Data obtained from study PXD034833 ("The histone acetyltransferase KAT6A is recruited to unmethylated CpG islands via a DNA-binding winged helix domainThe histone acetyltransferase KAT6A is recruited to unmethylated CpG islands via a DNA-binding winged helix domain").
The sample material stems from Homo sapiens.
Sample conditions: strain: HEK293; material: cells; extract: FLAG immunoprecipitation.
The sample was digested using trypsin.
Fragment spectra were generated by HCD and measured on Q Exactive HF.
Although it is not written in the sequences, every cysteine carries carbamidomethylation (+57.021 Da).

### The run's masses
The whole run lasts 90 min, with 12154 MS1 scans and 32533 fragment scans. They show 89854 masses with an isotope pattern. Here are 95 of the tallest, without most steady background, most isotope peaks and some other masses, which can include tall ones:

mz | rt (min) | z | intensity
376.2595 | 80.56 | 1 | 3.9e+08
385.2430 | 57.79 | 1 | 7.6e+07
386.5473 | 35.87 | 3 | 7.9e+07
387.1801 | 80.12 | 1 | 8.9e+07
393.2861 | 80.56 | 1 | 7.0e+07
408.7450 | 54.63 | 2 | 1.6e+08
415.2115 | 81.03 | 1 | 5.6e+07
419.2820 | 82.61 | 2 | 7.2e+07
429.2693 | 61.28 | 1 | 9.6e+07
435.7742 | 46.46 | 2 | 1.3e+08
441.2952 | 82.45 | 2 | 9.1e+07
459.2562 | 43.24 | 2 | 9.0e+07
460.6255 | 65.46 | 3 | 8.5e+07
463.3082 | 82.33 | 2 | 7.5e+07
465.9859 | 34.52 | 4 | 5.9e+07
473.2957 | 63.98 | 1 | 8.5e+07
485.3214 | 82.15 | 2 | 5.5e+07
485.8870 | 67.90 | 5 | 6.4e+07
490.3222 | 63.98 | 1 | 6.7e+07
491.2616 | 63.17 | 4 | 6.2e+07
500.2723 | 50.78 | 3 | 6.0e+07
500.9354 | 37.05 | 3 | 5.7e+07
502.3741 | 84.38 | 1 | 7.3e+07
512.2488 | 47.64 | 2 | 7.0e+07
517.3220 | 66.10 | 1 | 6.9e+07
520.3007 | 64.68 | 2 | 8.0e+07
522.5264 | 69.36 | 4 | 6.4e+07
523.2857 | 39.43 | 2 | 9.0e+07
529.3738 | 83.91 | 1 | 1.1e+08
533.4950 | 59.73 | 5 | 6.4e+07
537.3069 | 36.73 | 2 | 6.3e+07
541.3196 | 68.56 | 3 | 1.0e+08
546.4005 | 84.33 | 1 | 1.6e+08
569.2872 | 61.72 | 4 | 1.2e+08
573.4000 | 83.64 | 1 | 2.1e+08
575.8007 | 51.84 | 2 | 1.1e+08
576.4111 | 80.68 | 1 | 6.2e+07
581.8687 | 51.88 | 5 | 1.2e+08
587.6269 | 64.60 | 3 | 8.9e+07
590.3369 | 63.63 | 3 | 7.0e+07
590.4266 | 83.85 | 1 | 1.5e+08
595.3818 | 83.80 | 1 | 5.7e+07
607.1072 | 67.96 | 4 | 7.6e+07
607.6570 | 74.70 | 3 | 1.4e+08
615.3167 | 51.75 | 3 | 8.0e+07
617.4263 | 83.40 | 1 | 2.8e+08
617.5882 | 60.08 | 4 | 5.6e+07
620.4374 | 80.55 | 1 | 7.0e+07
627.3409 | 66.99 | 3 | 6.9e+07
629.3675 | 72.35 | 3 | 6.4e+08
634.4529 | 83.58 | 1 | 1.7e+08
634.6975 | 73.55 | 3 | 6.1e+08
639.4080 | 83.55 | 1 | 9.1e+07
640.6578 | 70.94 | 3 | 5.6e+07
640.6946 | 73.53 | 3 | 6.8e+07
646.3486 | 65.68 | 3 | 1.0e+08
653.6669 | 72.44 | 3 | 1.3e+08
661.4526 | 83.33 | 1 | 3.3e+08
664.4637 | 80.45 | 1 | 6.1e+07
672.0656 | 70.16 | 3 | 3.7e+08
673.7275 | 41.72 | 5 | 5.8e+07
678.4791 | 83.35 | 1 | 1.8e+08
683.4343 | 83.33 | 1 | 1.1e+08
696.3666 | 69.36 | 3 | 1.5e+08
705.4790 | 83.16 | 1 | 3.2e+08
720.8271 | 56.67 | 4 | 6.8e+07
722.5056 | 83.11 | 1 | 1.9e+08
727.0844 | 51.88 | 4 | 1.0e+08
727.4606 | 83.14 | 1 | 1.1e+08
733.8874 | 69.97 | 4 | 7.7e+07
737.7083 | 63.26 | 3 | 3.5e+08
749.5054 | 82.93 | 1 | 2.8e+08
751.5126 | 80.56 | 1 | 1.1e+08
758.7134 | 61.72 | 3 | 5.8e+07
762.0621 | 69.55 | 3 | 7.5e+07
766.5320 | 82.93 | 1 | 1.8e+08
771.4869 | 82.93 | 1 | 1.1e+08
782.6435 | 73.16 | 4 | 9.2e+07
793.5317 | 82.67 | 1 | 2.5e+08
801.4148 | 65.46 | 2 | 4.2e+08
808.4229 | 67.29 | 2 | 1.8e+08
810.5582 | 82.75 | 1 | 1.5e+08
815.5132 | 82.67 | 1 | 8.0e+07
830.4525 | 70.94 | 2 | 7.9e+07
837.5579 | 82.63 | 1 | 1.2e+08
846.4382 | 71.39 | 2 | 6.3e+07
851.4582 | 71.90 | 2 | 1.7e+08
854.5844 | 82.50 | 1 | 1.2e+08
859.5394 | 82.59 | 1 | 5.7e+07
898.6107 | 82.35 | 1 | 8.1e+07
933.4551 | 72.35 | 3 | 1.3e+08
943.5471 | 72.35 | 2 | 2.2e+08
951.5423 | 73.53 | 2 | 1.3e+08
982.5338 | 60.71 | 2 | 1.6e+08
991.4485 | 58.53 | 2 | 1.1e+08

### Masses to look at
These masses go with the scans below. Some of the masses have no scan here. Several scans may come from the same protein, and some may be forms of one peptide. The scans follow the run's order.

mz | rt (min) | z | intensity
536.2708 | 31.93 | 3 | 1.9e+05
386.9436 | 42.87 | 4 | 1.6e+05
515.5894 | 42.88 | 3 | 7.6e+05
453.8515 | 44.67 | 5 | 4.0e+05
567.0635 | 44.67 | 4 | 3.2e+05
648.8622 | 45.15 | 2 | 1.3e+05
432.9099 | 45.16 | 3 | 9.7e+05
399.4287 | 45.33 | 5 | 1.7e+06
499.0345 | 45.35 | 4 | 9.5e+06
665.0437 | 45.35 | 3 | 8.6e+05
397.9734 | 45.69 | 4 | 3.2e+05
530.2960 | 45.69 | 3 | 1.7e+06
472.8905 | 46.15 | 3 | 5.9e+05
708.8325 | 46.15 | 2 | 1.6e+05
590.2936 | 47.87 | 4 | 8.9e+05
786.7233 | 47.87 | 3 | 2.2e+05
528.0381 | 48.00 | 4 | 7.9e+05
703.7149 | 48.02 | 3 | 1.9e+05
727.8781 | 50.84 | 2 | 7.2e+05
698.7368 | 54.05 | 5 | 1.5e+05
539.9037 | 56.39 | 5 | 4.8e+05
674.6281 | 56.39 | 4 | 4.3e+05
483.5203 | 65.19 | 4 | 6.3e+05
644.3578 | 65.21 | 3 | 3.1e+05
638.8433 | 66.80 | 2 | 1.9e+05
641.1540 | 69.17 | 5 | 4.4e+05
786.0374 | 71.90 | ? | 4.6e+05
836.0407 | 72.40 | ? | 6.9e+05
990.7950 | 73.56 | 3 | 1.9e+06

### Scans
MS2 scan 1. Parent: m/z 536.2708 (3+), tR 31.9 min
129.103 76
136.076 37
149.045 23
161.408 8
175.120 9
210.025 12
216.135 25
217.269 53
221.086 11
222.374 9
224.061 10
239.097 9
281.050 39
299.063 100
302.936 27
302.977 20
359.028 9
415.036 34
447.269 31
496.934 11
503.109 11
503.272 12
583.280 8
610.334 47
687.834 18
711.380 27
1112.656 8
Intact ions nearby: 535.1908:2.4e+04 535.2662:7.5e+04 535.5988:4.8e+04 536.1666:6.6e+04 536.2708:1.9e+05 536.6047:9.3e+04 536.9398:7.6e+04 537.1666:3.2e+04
First choice: SKQFYNQTYGSRK
Match confidence: 0.90
From: OTU domain-containing protein 4 (OTUD4, Q01804)
Peaks accounted for:
| m/z | ion |
|---|---|
| 129.103 | y1-H2O+ |
| 610.334 | y5+ |
| 136.076 | Imm-Y |
| 447.269 | y4+ |
| 711.380 | y6+ |
| 216.135 | b2+ |
| 687.834 | y11-NH3++ |

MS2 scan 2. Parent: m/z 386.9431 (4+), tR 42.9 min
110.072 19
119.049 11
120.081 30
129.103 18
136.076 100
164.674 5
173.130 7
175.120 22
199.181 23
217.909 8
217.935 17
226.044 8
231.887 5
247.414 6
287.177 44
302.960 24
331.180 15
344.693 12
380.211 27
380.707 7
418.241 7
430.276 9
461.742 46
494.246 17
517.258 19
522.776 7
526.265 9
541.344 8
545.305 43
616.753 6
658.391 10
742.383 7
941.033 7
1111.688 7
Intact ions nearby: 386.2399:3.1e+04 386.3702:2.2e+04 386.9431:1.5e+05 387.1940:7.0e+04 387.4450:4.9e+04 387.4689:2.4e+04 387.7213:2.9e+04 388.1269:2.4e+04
First choice: KMAYEYADERLR
Match confidence: 0.99
From: Small ribosomal subunit protein uS14m (MRPS14, O60783)
Peaks accounted for:
| m/z | ion |
|---|---|
| 136.076 | Imm-Y |
| 461.742 | y7++ |
| 287.177 | y4++ |
| 380.211 | y6++ |
| 175.120 | y1+ |
| 517.258 | y8-H2O++ |
| 494.246 | b4+ |
| 331.180 | b3+ |
| 344.693 | y5++ |
| 526.265 | y8++ |
| 742.383 | y6-NH3+ |

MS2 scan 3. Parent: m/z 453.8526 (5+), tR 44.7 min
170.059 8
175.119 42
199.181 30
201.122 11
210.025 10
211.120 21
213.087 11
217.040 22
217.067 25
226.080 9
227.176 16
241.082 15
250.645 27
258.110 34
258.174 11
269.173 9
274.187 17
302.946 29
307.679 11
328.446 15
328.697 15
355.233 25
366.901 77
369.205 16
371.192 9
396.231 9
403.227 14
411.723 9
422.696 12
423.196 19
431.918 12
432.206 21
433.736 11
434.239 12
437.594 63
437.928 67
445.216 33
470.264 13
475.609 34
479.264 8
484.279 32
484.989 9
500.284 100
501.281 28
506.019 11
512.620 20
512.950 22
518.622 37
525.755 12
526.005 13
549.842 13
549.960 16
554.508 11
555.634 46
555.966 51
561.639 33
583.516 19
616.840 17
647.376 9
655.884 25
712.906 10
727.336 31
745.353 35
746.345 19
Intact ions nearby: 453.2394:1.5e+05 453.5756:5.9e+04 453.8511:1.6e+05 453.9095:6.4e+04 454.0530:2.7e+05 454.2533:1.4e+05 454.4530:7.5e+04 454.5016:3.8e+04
First choice: IIQEVEENPDLRKGEIARR
Match confidence: 0.99
From: Major centromere autoantigen B (CENPB, P07199)
Peaks accounted for:
| m/z | ion |
|---|---|
| 366.901 | y9+++ |
| 437.928 | y11+++ 13C |
| 437.594 | y11+++ |
| 175.119 | y1+ |
| 518.622 | y13+++ |
| 475.609 | y12+++ |
| 561.639 | y14+++ |
| 484.279 | b4+ |
| 199.181 | a2+ |
| 355.233 | b3+ |
| 655.884 | y11++ |
| 227.176 | b2+ |
| 470.264 | int IQEV |
| 549.842 | y9++ |
| 258.174 | y4++ |
| 712.906 | y12++ |
| 371.192 | int IQE |
| 647.376 | y11-NH3++ |

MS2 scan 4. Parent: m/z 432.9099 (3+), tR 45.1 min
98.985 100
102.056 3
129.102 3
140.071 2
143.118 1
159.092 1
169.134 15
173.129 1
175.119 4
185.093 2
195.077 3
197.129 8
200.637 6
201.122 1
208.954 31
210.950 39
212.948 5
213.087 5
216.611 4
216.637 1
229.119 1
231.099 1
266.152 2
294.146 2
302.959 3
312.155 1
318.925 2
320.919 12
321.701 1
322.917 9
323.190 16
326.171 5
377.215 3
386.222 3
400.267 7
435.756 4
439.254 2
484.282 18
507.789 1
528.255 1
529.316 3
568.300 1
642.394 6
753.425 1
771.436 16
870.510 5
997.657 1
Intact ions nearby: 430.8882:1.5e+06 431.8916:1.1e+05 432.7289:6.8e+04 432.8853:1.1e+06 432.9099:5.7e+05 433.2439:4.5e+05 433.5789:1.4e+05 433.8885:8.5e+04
First choice: ETVPVELEPKR
Match confidence: 0.99
From: OTU domain-containing protein 4 (OTUD4, Q01804)
Peaks accounted for:
| m/z | ion |
|---|---|
| 484.282 | y8++ |
| 323.190 | y8+++ |
| 771.436 | y6+ |
| 400.267 | y3+ |
| 642.394 | y5+ |
| 200.637 | y3++ |
| 870.510 | y7+ |
| 326.171 | int PVE |
| 213.087 | b2-H2O+ |
| 435.756 | y7++ |
| 175.119 | y1+ |
| 102.056 | a1+ |
| 377.215 | y6-H2O++ |
| 386.222 | y6++ |
| 529.316 | y4+ |
| 439.254 | int PVEL |
| 231.099 | b2+ |
| 753.425 | y6-H2O+ |
| 568.300 | int PVELE |
| 321.701 | y5++ |
| 312.155 | b3-H2O+ |

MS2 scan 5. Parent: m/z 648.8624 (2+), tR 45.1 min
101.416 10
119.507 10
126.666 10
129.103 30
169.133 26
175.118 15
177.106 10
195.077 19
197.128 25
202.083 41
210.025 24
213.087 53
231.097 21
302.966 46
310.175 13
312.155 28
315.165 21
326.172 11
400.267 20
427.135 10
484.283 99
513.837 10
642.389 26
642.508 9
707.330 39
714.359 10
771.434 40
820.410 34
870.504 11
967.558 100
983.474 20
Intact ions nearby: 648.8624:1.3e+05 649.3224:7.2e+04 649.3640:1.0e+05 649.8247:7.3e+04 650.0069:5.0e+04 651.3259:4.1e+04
Same neutral mass as scan 4, in a different charge state and at about the same time. The peaks in common include that scan's b2+, y1+, y3+, y5+, y6+, y7+ and y8++.
First choice: ETVPVELEPKR
Match confidence: 0.99
From: OTU domain-containing protein 4 (OTUD4, Q01804)
Peaks accounted for:
| m/z | ion |
|---|---|
| 967.558 | y8+ |
| 484.283 | y8++ |
| 213.087 | b2-H2O+ |
| 771.434 | y6+ |
| 312.155 | b3-H2O+ |
| 642.389 | y5+ |
| 169.133 | int VP-CO |
| 197.128 | int VP |
| 231.097 | b2+ |
| 400.267 | y3+ |
| 175.118 | y1+ |
| 870.504 | y7+ |
| 326.172 | int PVE |
Apparently also in the isolation window: SNLYIAESTSGR/2 at m/z 649.32, with b2+ 202.083, b3+ 315.165, y7+ 707.330, y8+ 820.410, y9+ 983.474

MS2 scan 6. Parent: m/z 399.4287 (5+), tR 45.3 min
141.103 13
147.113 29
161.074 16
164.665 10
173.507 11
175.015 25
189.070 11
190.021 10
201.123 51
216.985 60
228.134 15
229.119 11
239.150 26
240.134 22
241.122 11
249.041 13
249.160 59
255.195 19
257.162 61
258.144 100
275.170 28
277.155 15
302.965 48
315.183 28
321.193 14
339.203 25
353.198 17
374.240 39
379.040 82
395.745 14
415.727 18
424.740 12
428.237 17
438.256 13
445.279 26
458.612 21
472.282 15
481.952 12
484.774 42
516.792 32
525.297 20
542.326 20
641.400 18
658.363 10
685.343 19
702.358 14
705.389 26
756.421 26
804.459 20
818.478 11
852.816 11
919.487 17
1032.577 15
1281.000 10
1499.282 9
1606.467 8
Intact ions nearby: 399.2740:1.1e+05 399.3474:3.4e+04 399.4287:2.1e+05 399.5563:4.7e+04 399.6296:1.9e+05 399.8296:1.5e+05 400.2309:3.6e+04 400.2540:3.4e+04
First choice: IYKKGDIVDIKGMGTVQK
Match confidence: 0.90
From: Large ribosomal subunit protein eL21 (RPL21, P46778)
Peaks accounted for:
| m/z | ion |
|---|---|
| 258.144 | y2-NH3+ |
| 257.162 | y2-H2O+ |
| 249.160 | a2+ |
| 374.240 | y3+ |
| 516.792 | b9++ |
| 147.113 | y1+ |
| 275.170 | y2+ |
| 705.389 | b6+ |
| 415.727 | y8-H2O++ |
| 353.198 | b6++ |
| 1032.577 | b9+ |
| 472.282 | y9-H2O++ |
| 277.155 | b2+ |
| 321.193 | y9+++ |
| 702.358 | y7-H2O+ |
| 424.740 | y8++ |
| 818.478 | b7+ |

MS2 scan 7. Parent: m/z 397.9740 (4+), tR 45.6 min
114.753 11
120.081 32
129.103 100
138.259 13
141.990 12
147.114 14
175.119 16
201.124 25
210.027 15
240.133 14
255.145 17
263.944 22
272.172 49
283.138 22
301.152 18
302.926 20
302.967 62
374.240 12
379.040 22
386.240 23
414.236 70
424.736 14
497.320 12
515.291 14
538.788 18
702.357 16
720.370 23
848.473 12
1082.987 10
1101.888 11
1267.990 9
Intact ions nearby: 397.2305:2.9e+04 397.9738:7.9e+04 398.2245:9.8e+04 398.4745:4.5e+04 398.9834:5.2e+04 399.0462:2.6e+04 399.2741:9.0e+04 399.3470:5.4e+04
Compared with scan 6, the neutral mass is about 404.24 Da lighter. Recurring here: that scan's y1+, y3+ and y8++. Shifted by that mass: scan 6's b6+ to 301.152 (b3+ here), b7+ to 414.236 (b4+ here).
First choice: KGDIVDIKGMGTVQK
Match confidence: 0.99
From: Large ribosomal subunit protein eL21 (RPL21, P46778)
Peaks accounted for:
| m/z | ion |
|---|---|
| 129.103 | y1-H2O+ |
| 414.236 | b4+ |
| 386.240 | a4+ |
| 720.370 | y7+ |
| 283.138 | b3-H2O+ |
| 301.152 | b3+ |
| 538.788 | y10++ |
| 702.357 | y7-H2O+ |
| 515.291 | y5-NH3+ |
| 424.736 | y8++ |
| 147.114 | y1+ |
| 374.240 | y3+ |
| 848.473 | y8+ |

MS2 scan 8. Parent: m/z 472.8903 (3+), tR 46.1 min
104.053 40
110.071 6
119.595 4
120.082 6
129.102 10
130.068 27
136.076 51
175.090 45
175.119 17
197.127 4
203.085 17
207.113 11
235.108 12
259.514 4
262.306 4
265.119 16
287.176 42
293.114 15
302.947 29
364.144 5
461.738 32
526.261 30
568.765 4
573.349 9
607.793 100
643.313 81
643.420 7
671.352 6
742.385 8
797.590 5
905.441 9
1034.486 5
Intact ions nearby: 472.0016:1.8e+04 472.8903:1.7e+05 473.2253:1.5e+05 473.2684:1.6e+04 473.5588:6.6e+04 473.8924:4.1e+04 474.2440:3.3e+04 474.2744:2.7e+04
Relative to scan 2, this peptide measures about 128.09 Da lighter. The peaks in common include scan 2's y1+, y4++, y7++ and y8++. Moved by the same mass: scan 2's b3+ to 203.085 (b2+ here).
First choice: MAYEYADERLR
Match confidence: 0.99
From: Small ribosomal subunit protein uS14m (MRPS14, O60783)
Peaks accounted for:
| m/z | ion |
|---|---|
| 607.793 | y9++ |
| 643.313 | y10++ |
| 136.076 | Imm-Y |
| 175.090 | a2+ |
| 287.176 | y4++ |
| 104.053 | Imm-M |
| 461.738 | y7++ |
| 526.261 | y8++ |
| 175.119 | y1+ |
| 203.085 | b2+ |
| 265.119 | int YE-CO |
| 293.114 | int YE |
| 235.108 | int AY |
| 207.113 | int AY-CO |
| 573.349 | y4+ |
| 905.441 | y7-NH3+ |
| 742.385 | y6-NH3+ |
| 671.352 | y5-NH3+ |
| 1034.486 | y8-NH3+ |

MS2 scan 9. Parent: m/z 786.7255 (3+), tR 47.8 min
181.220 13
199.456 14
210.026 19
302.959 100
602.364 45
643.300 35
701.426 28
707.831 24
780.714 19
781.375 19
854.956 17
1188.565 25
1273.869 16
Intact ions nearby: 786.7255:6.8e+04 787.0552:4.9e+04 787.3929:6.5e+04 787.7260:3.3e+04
First choice: VQRPKEESSEDENEVSNILR
Match confidence: 0.90
From: OTU domain-containing protein 4 (OTUD4, Q01804)
Peaks accounted for:
| m/z | ion |
|---|---|
| 602.364 | y5+ |
| 643.300 | b11++ |
| 701.426 | y6+ |
| 1188.565 | y10+ |
| 707.831 | b12++ |
| 780.714 | precursor-H2O+++ |

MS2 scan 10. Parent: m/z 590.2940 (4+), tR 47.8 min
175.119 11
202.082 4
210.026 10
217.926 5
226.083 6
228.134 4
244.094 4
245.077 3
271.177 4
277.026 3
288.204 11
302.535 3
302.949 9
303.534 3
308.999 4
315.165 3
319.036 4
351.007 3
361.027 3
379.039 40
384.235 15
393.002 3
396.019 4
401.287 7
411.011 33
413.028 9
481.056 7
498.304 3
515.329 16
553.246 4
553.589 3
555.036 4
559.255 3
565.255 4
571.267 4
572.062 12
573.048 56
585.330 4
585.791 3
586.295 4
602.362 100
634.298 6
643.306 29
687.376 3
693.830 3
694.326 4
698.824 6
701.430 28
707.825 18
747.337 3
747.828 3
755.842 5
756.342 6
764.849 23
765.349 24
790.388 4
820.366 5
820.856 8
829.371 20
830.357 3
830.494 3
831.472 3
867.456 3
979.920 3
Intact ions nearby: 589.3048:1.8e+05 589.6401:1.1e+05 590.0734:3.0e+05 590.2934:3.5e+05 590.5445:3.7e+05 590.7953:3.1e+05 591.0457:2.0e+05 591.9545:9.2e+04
The same neutral mass as scan 9, in a different charge state and at about the same time. Shared peaks include scan 9's b11++, b12++, y5+ and y6+.
First choice: VQRPKEESSEDENEVSNILR
Match confidence: 0.99
From: OTU domain-containing protein 4 (OTUD4, Q01804)
Peaks accounted for:
| m/z | ion |
|---|---|
| 602.362 | y5+ |
| 643.306 | b11++ |
| 701.430 | y6+ |
| 765.349 | b13++ 13C |
| 764.849 | b13++ |
| 829.371 | b14++ |
| 707.825 | b12++ |
| 515.329 | y4+ |
| 384.235 | b3+ |
| 175.119 | y1+ |
| 288.204 | y2+ |
| 820.856 | b14-NH3++ |
| 401.287 | y3+ |
| 634.298 | b11-H2O++ |
| 756.342 | b13-NH3++ |
| 698.824 | b12-H2O++ |
| 226.083 | int EN-H2O |
| 820.366 | b14-H2O++ |
| 755.842 | b13-H2O++ |
| 228.134 | b2+ |
| 202.082 | int SN |
| 553.246 | b14+++ |
| 585.330 | y5-NH3+ |
| 244.094 | int EN |
| 694.326 | y12-NH3++ |
| 271.177 | y2-NH3+ |
| 245.077 | int ED |
| 315.165 | int SNI |
| 498.304 | y4-NH3+ |
| 585.791 | b10++ |
| 693.830 | y12-H2O++ |

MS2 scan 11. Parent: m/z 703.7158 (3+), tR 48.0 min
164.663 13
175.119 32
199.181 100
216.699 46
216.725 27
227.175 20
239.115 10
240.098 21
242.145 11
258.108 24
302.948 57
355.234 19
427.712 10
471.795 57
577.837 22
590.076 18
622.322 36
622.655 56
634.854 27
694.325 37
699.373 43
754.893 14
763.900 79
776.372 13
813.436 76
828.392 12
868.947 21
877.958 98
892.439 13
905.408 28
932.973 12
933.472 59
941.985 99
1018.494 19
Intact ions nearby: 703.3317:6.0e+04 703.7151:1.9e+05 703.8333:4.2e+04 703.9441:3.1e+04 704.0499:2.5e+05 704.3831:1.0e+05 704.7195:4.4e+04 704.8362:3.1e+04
Relative to scan 3, the neutral mass is about 156.10 Da lighter. Shared peaks include that scan's b2+, b3+ and y1+. Shifted by that mass, divided by the ion's charge: that scan's y9++ to 471.795 (y8++ here), y11++ to 577.837 (y10++ here), y12++ to 634.854 (y11++ here).
First choice: IIQEVEENPDLRKGEIAR
Match confidence: 0.99
From: Major centromere autoantigen B (CENPB, P07199)
Peaks accounted for:
| m/z | ion |
|---|---|
| 199.181 | a2+ |
| 941.985 | y16++ |
| 877.958 | y15++ |
| 763.900 | y13++ |
| 813.436 | y14++ |
| 933.472 | y16-NH3++ |
| 471.795 | y8++ |
| 699.373 | y12++ |
| 175.119 | y1+ |
| 634.854 | y11++ |
| 258.108 | int QE |
| 577.837 | y10++ |
| 868.947 | y15-H2O++ |
| 240.098 | int QE-H2O |
| 227.175 | b2+ |
| 355.234 | b3+ |
| 754.893 | y13-H2O++ |
| 932.973 | y16-H2O++ |

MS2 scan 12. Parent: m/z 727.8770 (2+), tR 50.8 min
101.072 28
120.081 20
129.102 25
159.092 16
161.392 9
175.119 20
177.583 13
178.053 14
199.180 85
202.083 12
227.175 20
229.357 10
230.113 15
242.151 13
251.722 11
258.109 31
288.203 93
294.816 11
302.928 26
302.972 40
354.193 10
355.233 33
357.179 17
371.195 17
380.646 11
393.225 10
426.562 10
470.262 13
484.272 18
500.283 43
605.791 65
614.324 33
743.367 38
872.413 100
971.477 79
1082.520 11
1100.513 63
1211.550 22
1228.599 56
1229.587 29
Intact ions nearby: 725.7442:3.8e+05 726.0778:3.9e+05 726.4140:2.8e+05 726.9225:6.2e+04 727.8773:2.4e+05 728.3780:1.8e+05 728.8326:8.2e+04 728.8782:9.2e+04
Relative to scan 11, the neutral mass is about 654.39 Da lighter. Recurring here: scan 11's b2+, b3+ and y1+.
First choice: IIQEVEENPDLR
Match confidence: 0.99
From: Major centromere autoantigen B (CENPB, P07199)
Peaks accounted for:
| m/z | ion |
|---|---|
| 872.413 | y7+ |
| 288.203 | y2+ |
| 199.180 | a2+ |
| 971.477 | y8+ |
| 605.791 | y10-H2O++ |
| 1100.513 | y9+ |
| 1228.599 | y10+ |
| 500.283 | y4+ |
| 743.367 | y6+ |
| 355.233 | b3+ |
| 614.324 | y5+ |
| 258.109 | int QE |
| 101.072 | Imm-Q |
| 1211.550 | y10-NH3+ |
| 227.175 | b2+ |
| 175.119 | y1+ |
| 484.272 | b4+ |
| 357.179 | int QEV |
| 371.195 | int IQE |
| 230.113 | int QE-CO |
| 470.262 | int IQEV |
| 242.151 | int IQ |
| 1082.520 | y9-H2O+ |

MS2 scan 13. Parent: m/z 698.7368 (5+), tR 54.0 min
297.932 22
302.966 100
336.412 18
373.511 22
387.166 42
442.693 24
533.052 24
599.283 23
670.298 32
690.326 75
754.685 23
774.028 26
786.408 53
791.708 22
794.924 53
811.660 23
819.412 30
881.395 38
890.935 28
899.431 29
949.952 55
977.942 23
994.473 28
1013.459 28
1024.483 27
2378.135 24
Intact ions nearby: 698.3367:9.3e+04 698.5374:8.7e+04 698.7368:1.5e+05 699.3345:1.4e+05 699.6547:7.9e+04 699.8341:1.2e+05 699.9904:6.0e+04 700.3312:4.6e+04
First choice: unknown

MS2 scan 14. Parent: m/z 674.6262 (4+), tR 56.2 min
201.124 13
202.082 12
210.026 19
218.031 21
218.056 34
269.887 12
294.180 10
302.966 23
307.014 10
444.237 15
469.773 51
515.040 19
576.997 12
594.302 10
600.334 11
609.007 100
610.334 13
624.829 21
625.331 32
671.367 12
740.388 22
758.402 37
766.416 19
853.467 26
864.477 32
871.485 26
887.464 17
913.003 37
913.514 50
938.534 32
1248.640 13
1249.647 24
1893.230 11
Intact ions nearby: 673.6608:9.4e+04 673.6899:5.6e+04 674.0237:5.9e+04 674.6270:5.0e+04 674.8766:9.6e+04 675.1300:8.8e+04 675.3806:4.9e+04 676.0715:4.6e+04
First choice: KADTALASIPPVAEGKAHPPTQILNR
Match confidence: 0.90
From: OTU domain-containing protein 4 (OTUD4, Q01804)
Peaks accounted for:
| m/z | ion |
|---|---|
| 609.007 | y17+++ |
| 469.773 | y8++ |
| 913.003 | y17++ |
| 758.402 | b8+ |
| 938.534 | y8+ |
| 864.477 | y16++ |
| 853.467 | b9-H2O+ |
| 871.485 | b9+ |
| 740.388 | b8-H2O+ |
| 766.416 | y14++ |
| 201.124 | int SI |
| 671.367 | b7+ |
| 600.334 | b6+ |
| 294.180 | int PPV |

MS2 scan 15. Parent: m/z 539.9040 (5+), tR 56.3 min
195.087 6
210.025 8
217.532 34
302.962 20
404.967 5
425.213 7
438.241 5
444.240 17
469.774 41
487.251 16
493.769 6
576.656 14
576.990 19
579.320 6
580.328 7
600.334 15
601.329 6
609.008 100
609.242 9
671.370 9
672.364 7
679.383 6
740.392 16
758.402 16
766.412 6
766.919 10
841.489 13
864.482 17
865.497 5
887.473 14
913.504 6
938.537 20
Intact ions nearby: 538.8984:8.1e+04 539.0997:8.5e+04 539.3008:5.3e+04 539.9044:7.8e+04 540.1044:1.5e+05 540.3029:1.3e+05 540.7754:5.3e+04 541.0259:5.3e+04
The same neutral mass as scan 14, in a different charge state and at about the same time. Recurring here: that scan's b6+, b7+, b8+, y8+, y8++, y14++, y16++ and y17+++.
First choice: KADTALASIPPVAEGKAHPPTQILNR
Match confidence: 0.90
From: OTU domain-containing protein 4 (OTUD4, Q01804)
Peaks accounted for:
| m/z | ion |
|---|---|
| 609.008 | y17+++ |
| 469.774 | y8++ |
| 938.537 | y8+ |
| 576.990 | y16+++ 13C |
| 864.482 | y16++ |
| 487.251 | b5+ |
| 758.402 | b8+ |
| 740.392 | b8-H2O+ |
| 600.334 | b6+ |
| 576.656 | y16+++ |
| 841.489 | y7+ |
| 766.919 | b16-NH3++ |
| 671.370 | b7+ |
| 766.412 | y14++ |

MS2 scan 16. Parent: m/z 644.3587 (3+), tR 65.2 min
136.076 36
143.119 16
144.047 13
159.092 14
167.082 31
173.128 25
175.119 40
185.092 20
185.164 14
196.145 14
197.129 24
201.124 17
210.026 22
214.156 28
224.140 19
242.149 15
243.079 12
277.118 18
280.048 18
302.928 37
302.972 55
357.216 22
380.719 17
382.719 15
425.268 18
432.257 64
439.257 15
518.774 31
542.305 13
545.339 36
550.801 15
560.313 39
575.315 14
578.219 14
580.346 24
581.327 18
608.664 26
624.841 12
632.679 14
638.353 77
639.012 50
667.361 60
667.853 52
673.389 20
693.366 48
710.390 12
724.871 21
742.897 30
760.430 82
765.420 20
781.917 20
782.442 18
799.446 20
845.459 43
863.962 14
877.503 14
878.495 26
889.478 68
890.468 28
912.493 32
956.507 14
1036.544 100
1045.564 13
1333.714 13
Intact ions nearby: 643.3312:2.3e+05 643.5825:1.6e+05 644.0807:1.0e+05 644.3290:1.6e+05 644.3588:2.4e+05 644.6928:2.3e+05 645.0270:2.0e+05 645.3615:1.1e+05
First choice: QLKLDPSIFESLQKER
Match confidence: 0.99
From: RuvB-like 1 (RUVBL1, Q9Y265)
Peaks accounted for:
| m/z | ion |
|---|---|
| 1036.544 | y8+ |
| 760.430 | y6+ |
| 638.353 | precursor-H2O+++ |
| 889.478 | y7+ |
| 432.257 | y3+ |
| 667.361 | y11++ |
| 845.459 | y14++ |
| 175.119 | y1+ |
| 560.313 | y4+ |
| 167.082 | int PS-H2O |
| 518.774 | y8++ |
| 214.156 | a2+ |
| 878.495 | b8-NH3+ |
| 173.128 | int SI-CO |
| 580.346 | b5-H2O+ |
| 357.216 | int KLD |
| 724.871 | y12++ |
| 673.389 | y5+ |
| 185.092 | int PS |
| 765.420 | b7-NH3+ |
| 224.140 | b2-H2O+ |
| 581.327 | b5-NH3+ |
| 277.118 | int FE |
| 782.442 | b7+ |
| 380.719 | y6++ |
| 201.124 | int SI |
| 382.719 | b7-H2O++ |
| 242.149 | b2+ |
| 439.257 | b8-H2O++ |
| 877.503 | b8-H2O+ |
| 575.315 | y9++ |
| 1333.714 | y11+ |
| 542.305 | y4-H2O+ |

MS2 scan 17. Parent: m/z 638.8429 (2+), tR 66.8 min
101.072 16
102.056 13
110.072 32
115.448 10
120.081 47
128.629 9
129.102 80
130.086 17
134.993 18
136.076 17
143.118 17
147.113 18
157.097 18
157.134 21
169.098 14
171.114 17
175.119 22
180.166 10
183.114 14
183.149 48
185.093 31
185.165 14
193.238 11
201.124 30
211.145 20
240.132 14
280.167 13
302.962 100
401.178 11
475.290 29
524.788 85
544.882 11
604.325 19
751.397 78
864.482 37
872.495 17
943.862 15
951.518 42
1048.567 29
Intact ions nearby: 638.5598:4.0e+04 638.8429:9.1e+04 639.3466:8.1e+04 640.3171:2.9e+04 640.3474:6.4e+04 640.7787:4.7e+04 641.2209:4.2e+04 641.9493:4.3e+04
First choice: LDPSIFESLQK
Match confidence: 0.99
From: RuvB-like 1 (RUVBL1, Q9Y265)
Peaks accounted for:
| m/z | ion |
|---|---|
| 524.788 | y9++ |
| 129.102 | y1-H2O+ |
| 751.397 | y6+ |
| 120.081 | Imm-F |
| 951.518 | y8+ |
| 864.482 | y7+ |
| 185.093 | int PS |
| 201.124 | a2+ |
| 1048.567 | y9+ |
| 475.290 | y4+ |
| 604.325 | y5+ |
| 147.113 | y1+ |
| 157.097 | int PS-CO |
| 130.086 | y1-NH3+ |
| 101.072 | Imm-Q |
| 102.056 | Imm-E |

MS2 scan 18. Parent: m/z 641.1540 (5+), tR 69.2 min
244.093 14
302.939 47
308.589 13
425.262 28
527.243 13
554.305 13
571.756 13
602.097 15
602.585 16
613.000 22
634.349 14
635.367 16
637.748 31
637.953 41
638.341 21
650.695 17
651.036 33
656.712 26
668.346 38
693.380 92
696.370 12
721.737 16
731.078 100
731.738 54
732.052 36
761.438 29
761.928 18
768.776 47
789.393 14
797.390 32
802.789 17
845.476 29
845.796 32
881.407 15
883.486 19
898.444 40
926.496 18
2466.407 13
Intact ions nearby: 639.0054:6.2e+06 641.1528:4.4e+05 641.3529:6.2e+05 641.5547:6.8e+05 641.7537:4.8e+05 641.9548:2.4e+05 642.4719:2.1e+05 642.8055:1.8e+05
First choice: VRELELELDRLRAENLQLLTENELHR
Match confidence: 0.90
From: Protein HEXIM1 (HEXIM1, O94992)
Peaks accounted for:
| m/z | ion |
|---|---|
| 731.078 | b18+++ |
| 693.380 | b17+++ |
| 768.776 | b19+++ |
| 637.953 | precursor-NH3^5 13C |
| 898.444 | y7+ |
| 668.346 | y5+ |
| 797.390 | y6+ |
| 637.748 | precursor-NH3^5 |
| 845.476 | b21+++ |
| 425.262 | y3+ |
| 613.000 | b15+++ |
| 883.486 | b22+++ |
| 761.928 | b12++ |
| 926.496 | b23+++ |
| 650.695 | b16+++ |
| 881.407 | y7-NH3+ |
| 244.093 | int EN |
| 554.305 | y4+ |

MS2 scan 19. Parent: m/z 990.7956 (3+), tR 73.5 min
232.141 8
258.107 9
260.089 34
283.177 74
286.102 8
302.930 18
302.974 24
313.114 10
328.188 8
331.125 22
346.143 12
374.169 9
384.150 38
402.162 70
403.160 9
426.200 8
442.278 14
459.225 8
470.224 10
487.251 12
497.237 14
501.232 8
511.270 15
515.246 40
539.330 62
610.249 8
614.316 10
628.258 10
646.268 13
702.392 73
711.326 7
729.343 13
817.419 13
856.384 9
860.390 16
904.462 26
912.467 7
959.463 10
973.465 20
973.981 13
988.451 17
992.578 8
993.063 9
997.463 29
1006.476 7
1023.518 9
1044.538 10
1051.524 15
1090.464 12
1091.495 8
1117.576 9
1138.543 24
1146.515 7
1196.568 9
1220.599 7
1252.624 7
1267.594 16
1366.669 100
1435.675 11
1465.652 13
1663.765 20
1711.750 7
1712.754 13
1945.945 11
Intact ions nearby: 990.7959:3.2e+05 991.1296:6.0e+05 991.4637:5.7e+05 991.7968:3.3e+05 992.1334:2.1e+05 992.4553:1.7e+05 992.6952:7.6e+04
First choice: DSQGLLDSSLMASGTASRSEDEESLAGQK with an M+1 precursor
Match confidence: 0.60
From: Microspherule protein 1 (MCRS1, Q96EZ8), if the peptide is right
Peaks accounted for:
| m/z | ion |
|---|---|
| 997.463 | b20++ |
| 331.125 | b3+ |
| 988.451 | b20-H2O++ |
| 729.343 | b7+ |
| 1435.675 | y13+ |
| 313.114 | b3-H2O+ |
| 614.316 | b6+ |
| 501.232 | b5+ |
| 711.326 | b7-H2O+ |

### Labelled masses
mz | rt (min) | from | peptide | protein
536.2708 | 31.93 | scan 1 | SKQFYNQTYGSRK | OTUD4
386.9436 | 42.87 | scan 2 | KMAYEYADERLR | MRPS14
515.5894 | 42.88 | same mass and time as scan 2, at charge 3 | KMAYEYADERLR | MRPS14
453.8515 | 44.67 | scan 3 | IIQEVEENPDLRKGEIARR | CENPB
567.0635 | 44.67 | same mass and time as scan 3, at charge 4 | IIQEVEENPDLRKGEIARR | CENPB
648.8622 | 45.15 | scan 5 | ETVPVELEPKR | OTUD4
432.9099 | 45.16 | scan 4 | ETVPVELEPKR | OTUD4
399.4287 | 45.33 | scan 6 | IYKKGDIVDIKGMGTVQK | RPL21
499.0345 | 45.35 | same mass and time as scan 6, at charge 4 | IYKKGDIVDIKGMGTVQK | RPL21
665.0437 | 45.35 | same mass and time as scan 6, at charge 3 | IYKKGDIVDIKGMGTVQK | RPL21
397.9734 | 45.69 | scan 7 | KGDIVDIKGMGTVQK | RPL21
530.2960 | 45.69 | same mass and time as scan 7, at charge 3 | KGDIVDIKGMGTVQK | RPL21
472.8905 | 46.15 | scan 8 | MAYEYADERLR | MRPS14
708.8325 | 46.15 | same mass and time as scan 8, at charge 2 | MAYEYADERLR | MRPS14
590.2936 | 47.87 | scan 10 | VQRPKEESSEDENEVSNILR | OTUD4
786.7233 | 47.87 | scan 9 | VQRPKEESSEDENEVSNILR | OTUD4
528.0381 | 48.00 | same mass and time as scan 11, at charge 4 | IIQEVEENPDLRKGEIAR | CENPB
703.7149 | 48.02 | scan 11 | IIQEVEENPDLRKGEIAR | CENPB
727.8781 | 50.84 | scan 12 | IIQEVEENPDLR | CENPB
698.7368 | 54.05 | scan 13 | no label | -
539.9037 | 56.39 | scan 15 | KADTALASIPPVAEGKAHPPTQILNR | OTUD4
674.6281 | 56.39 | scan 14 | KADTALASIPPVAEGKAHPPTQILNR | OTUD4
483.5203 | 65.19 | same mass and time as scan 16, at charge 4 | QLKLDPSIFESLQKER | RUVBL1
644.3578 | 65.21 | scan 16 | QLKLDPSIFESLQKER | RUVBL1
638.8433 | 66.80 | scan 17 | LDPSIFESLQK | RUVBL1
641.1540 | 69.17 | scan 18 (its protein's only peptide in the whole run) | VRELELELDRLRAENLQLLTENELHR | HEXIM1 (rests on one peptide)
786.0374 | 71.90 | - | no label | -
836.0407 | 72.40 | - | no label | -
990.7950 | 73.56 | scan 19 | DSQGLLDSSLMASGTASRSEDEESLAGQK with an M+1 precursor (uncertain) | MCRS1, if the peptide is right

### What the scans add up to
- Scans 1, 4, 5, 9, 10, 14 and 15: 4 peptides of OTU domain-containing protein 4 (OTUD4, Q01804). These scans cover residues 945-970, 973-983, 1016-1035 and 1039-1051 of its 1114 residues.
- Scans 2 and 8: 2 peptides of Small ribosomal subunit protein uS14m (MRPS14, O60783). These scans cover residues 42-53 of its 128 residues.
- Scans 3, 11 and 12: 3 peptides of Major centromere autoantigen B (CENPB, P07199). These scans cover residues 16-34 of its 599 residues.
- Scans 6 and 7: 2 peptides of Large ribosomal subunit protein eL21 (RPL21, P46778). These scans cover residues 33-50 of its 160 residues.
- Scans 16 and 17: 2 peptides of RuvB-like 1 (RUVBL1, Q9Y265). These scans cover residues 169-184 of its 456 residues.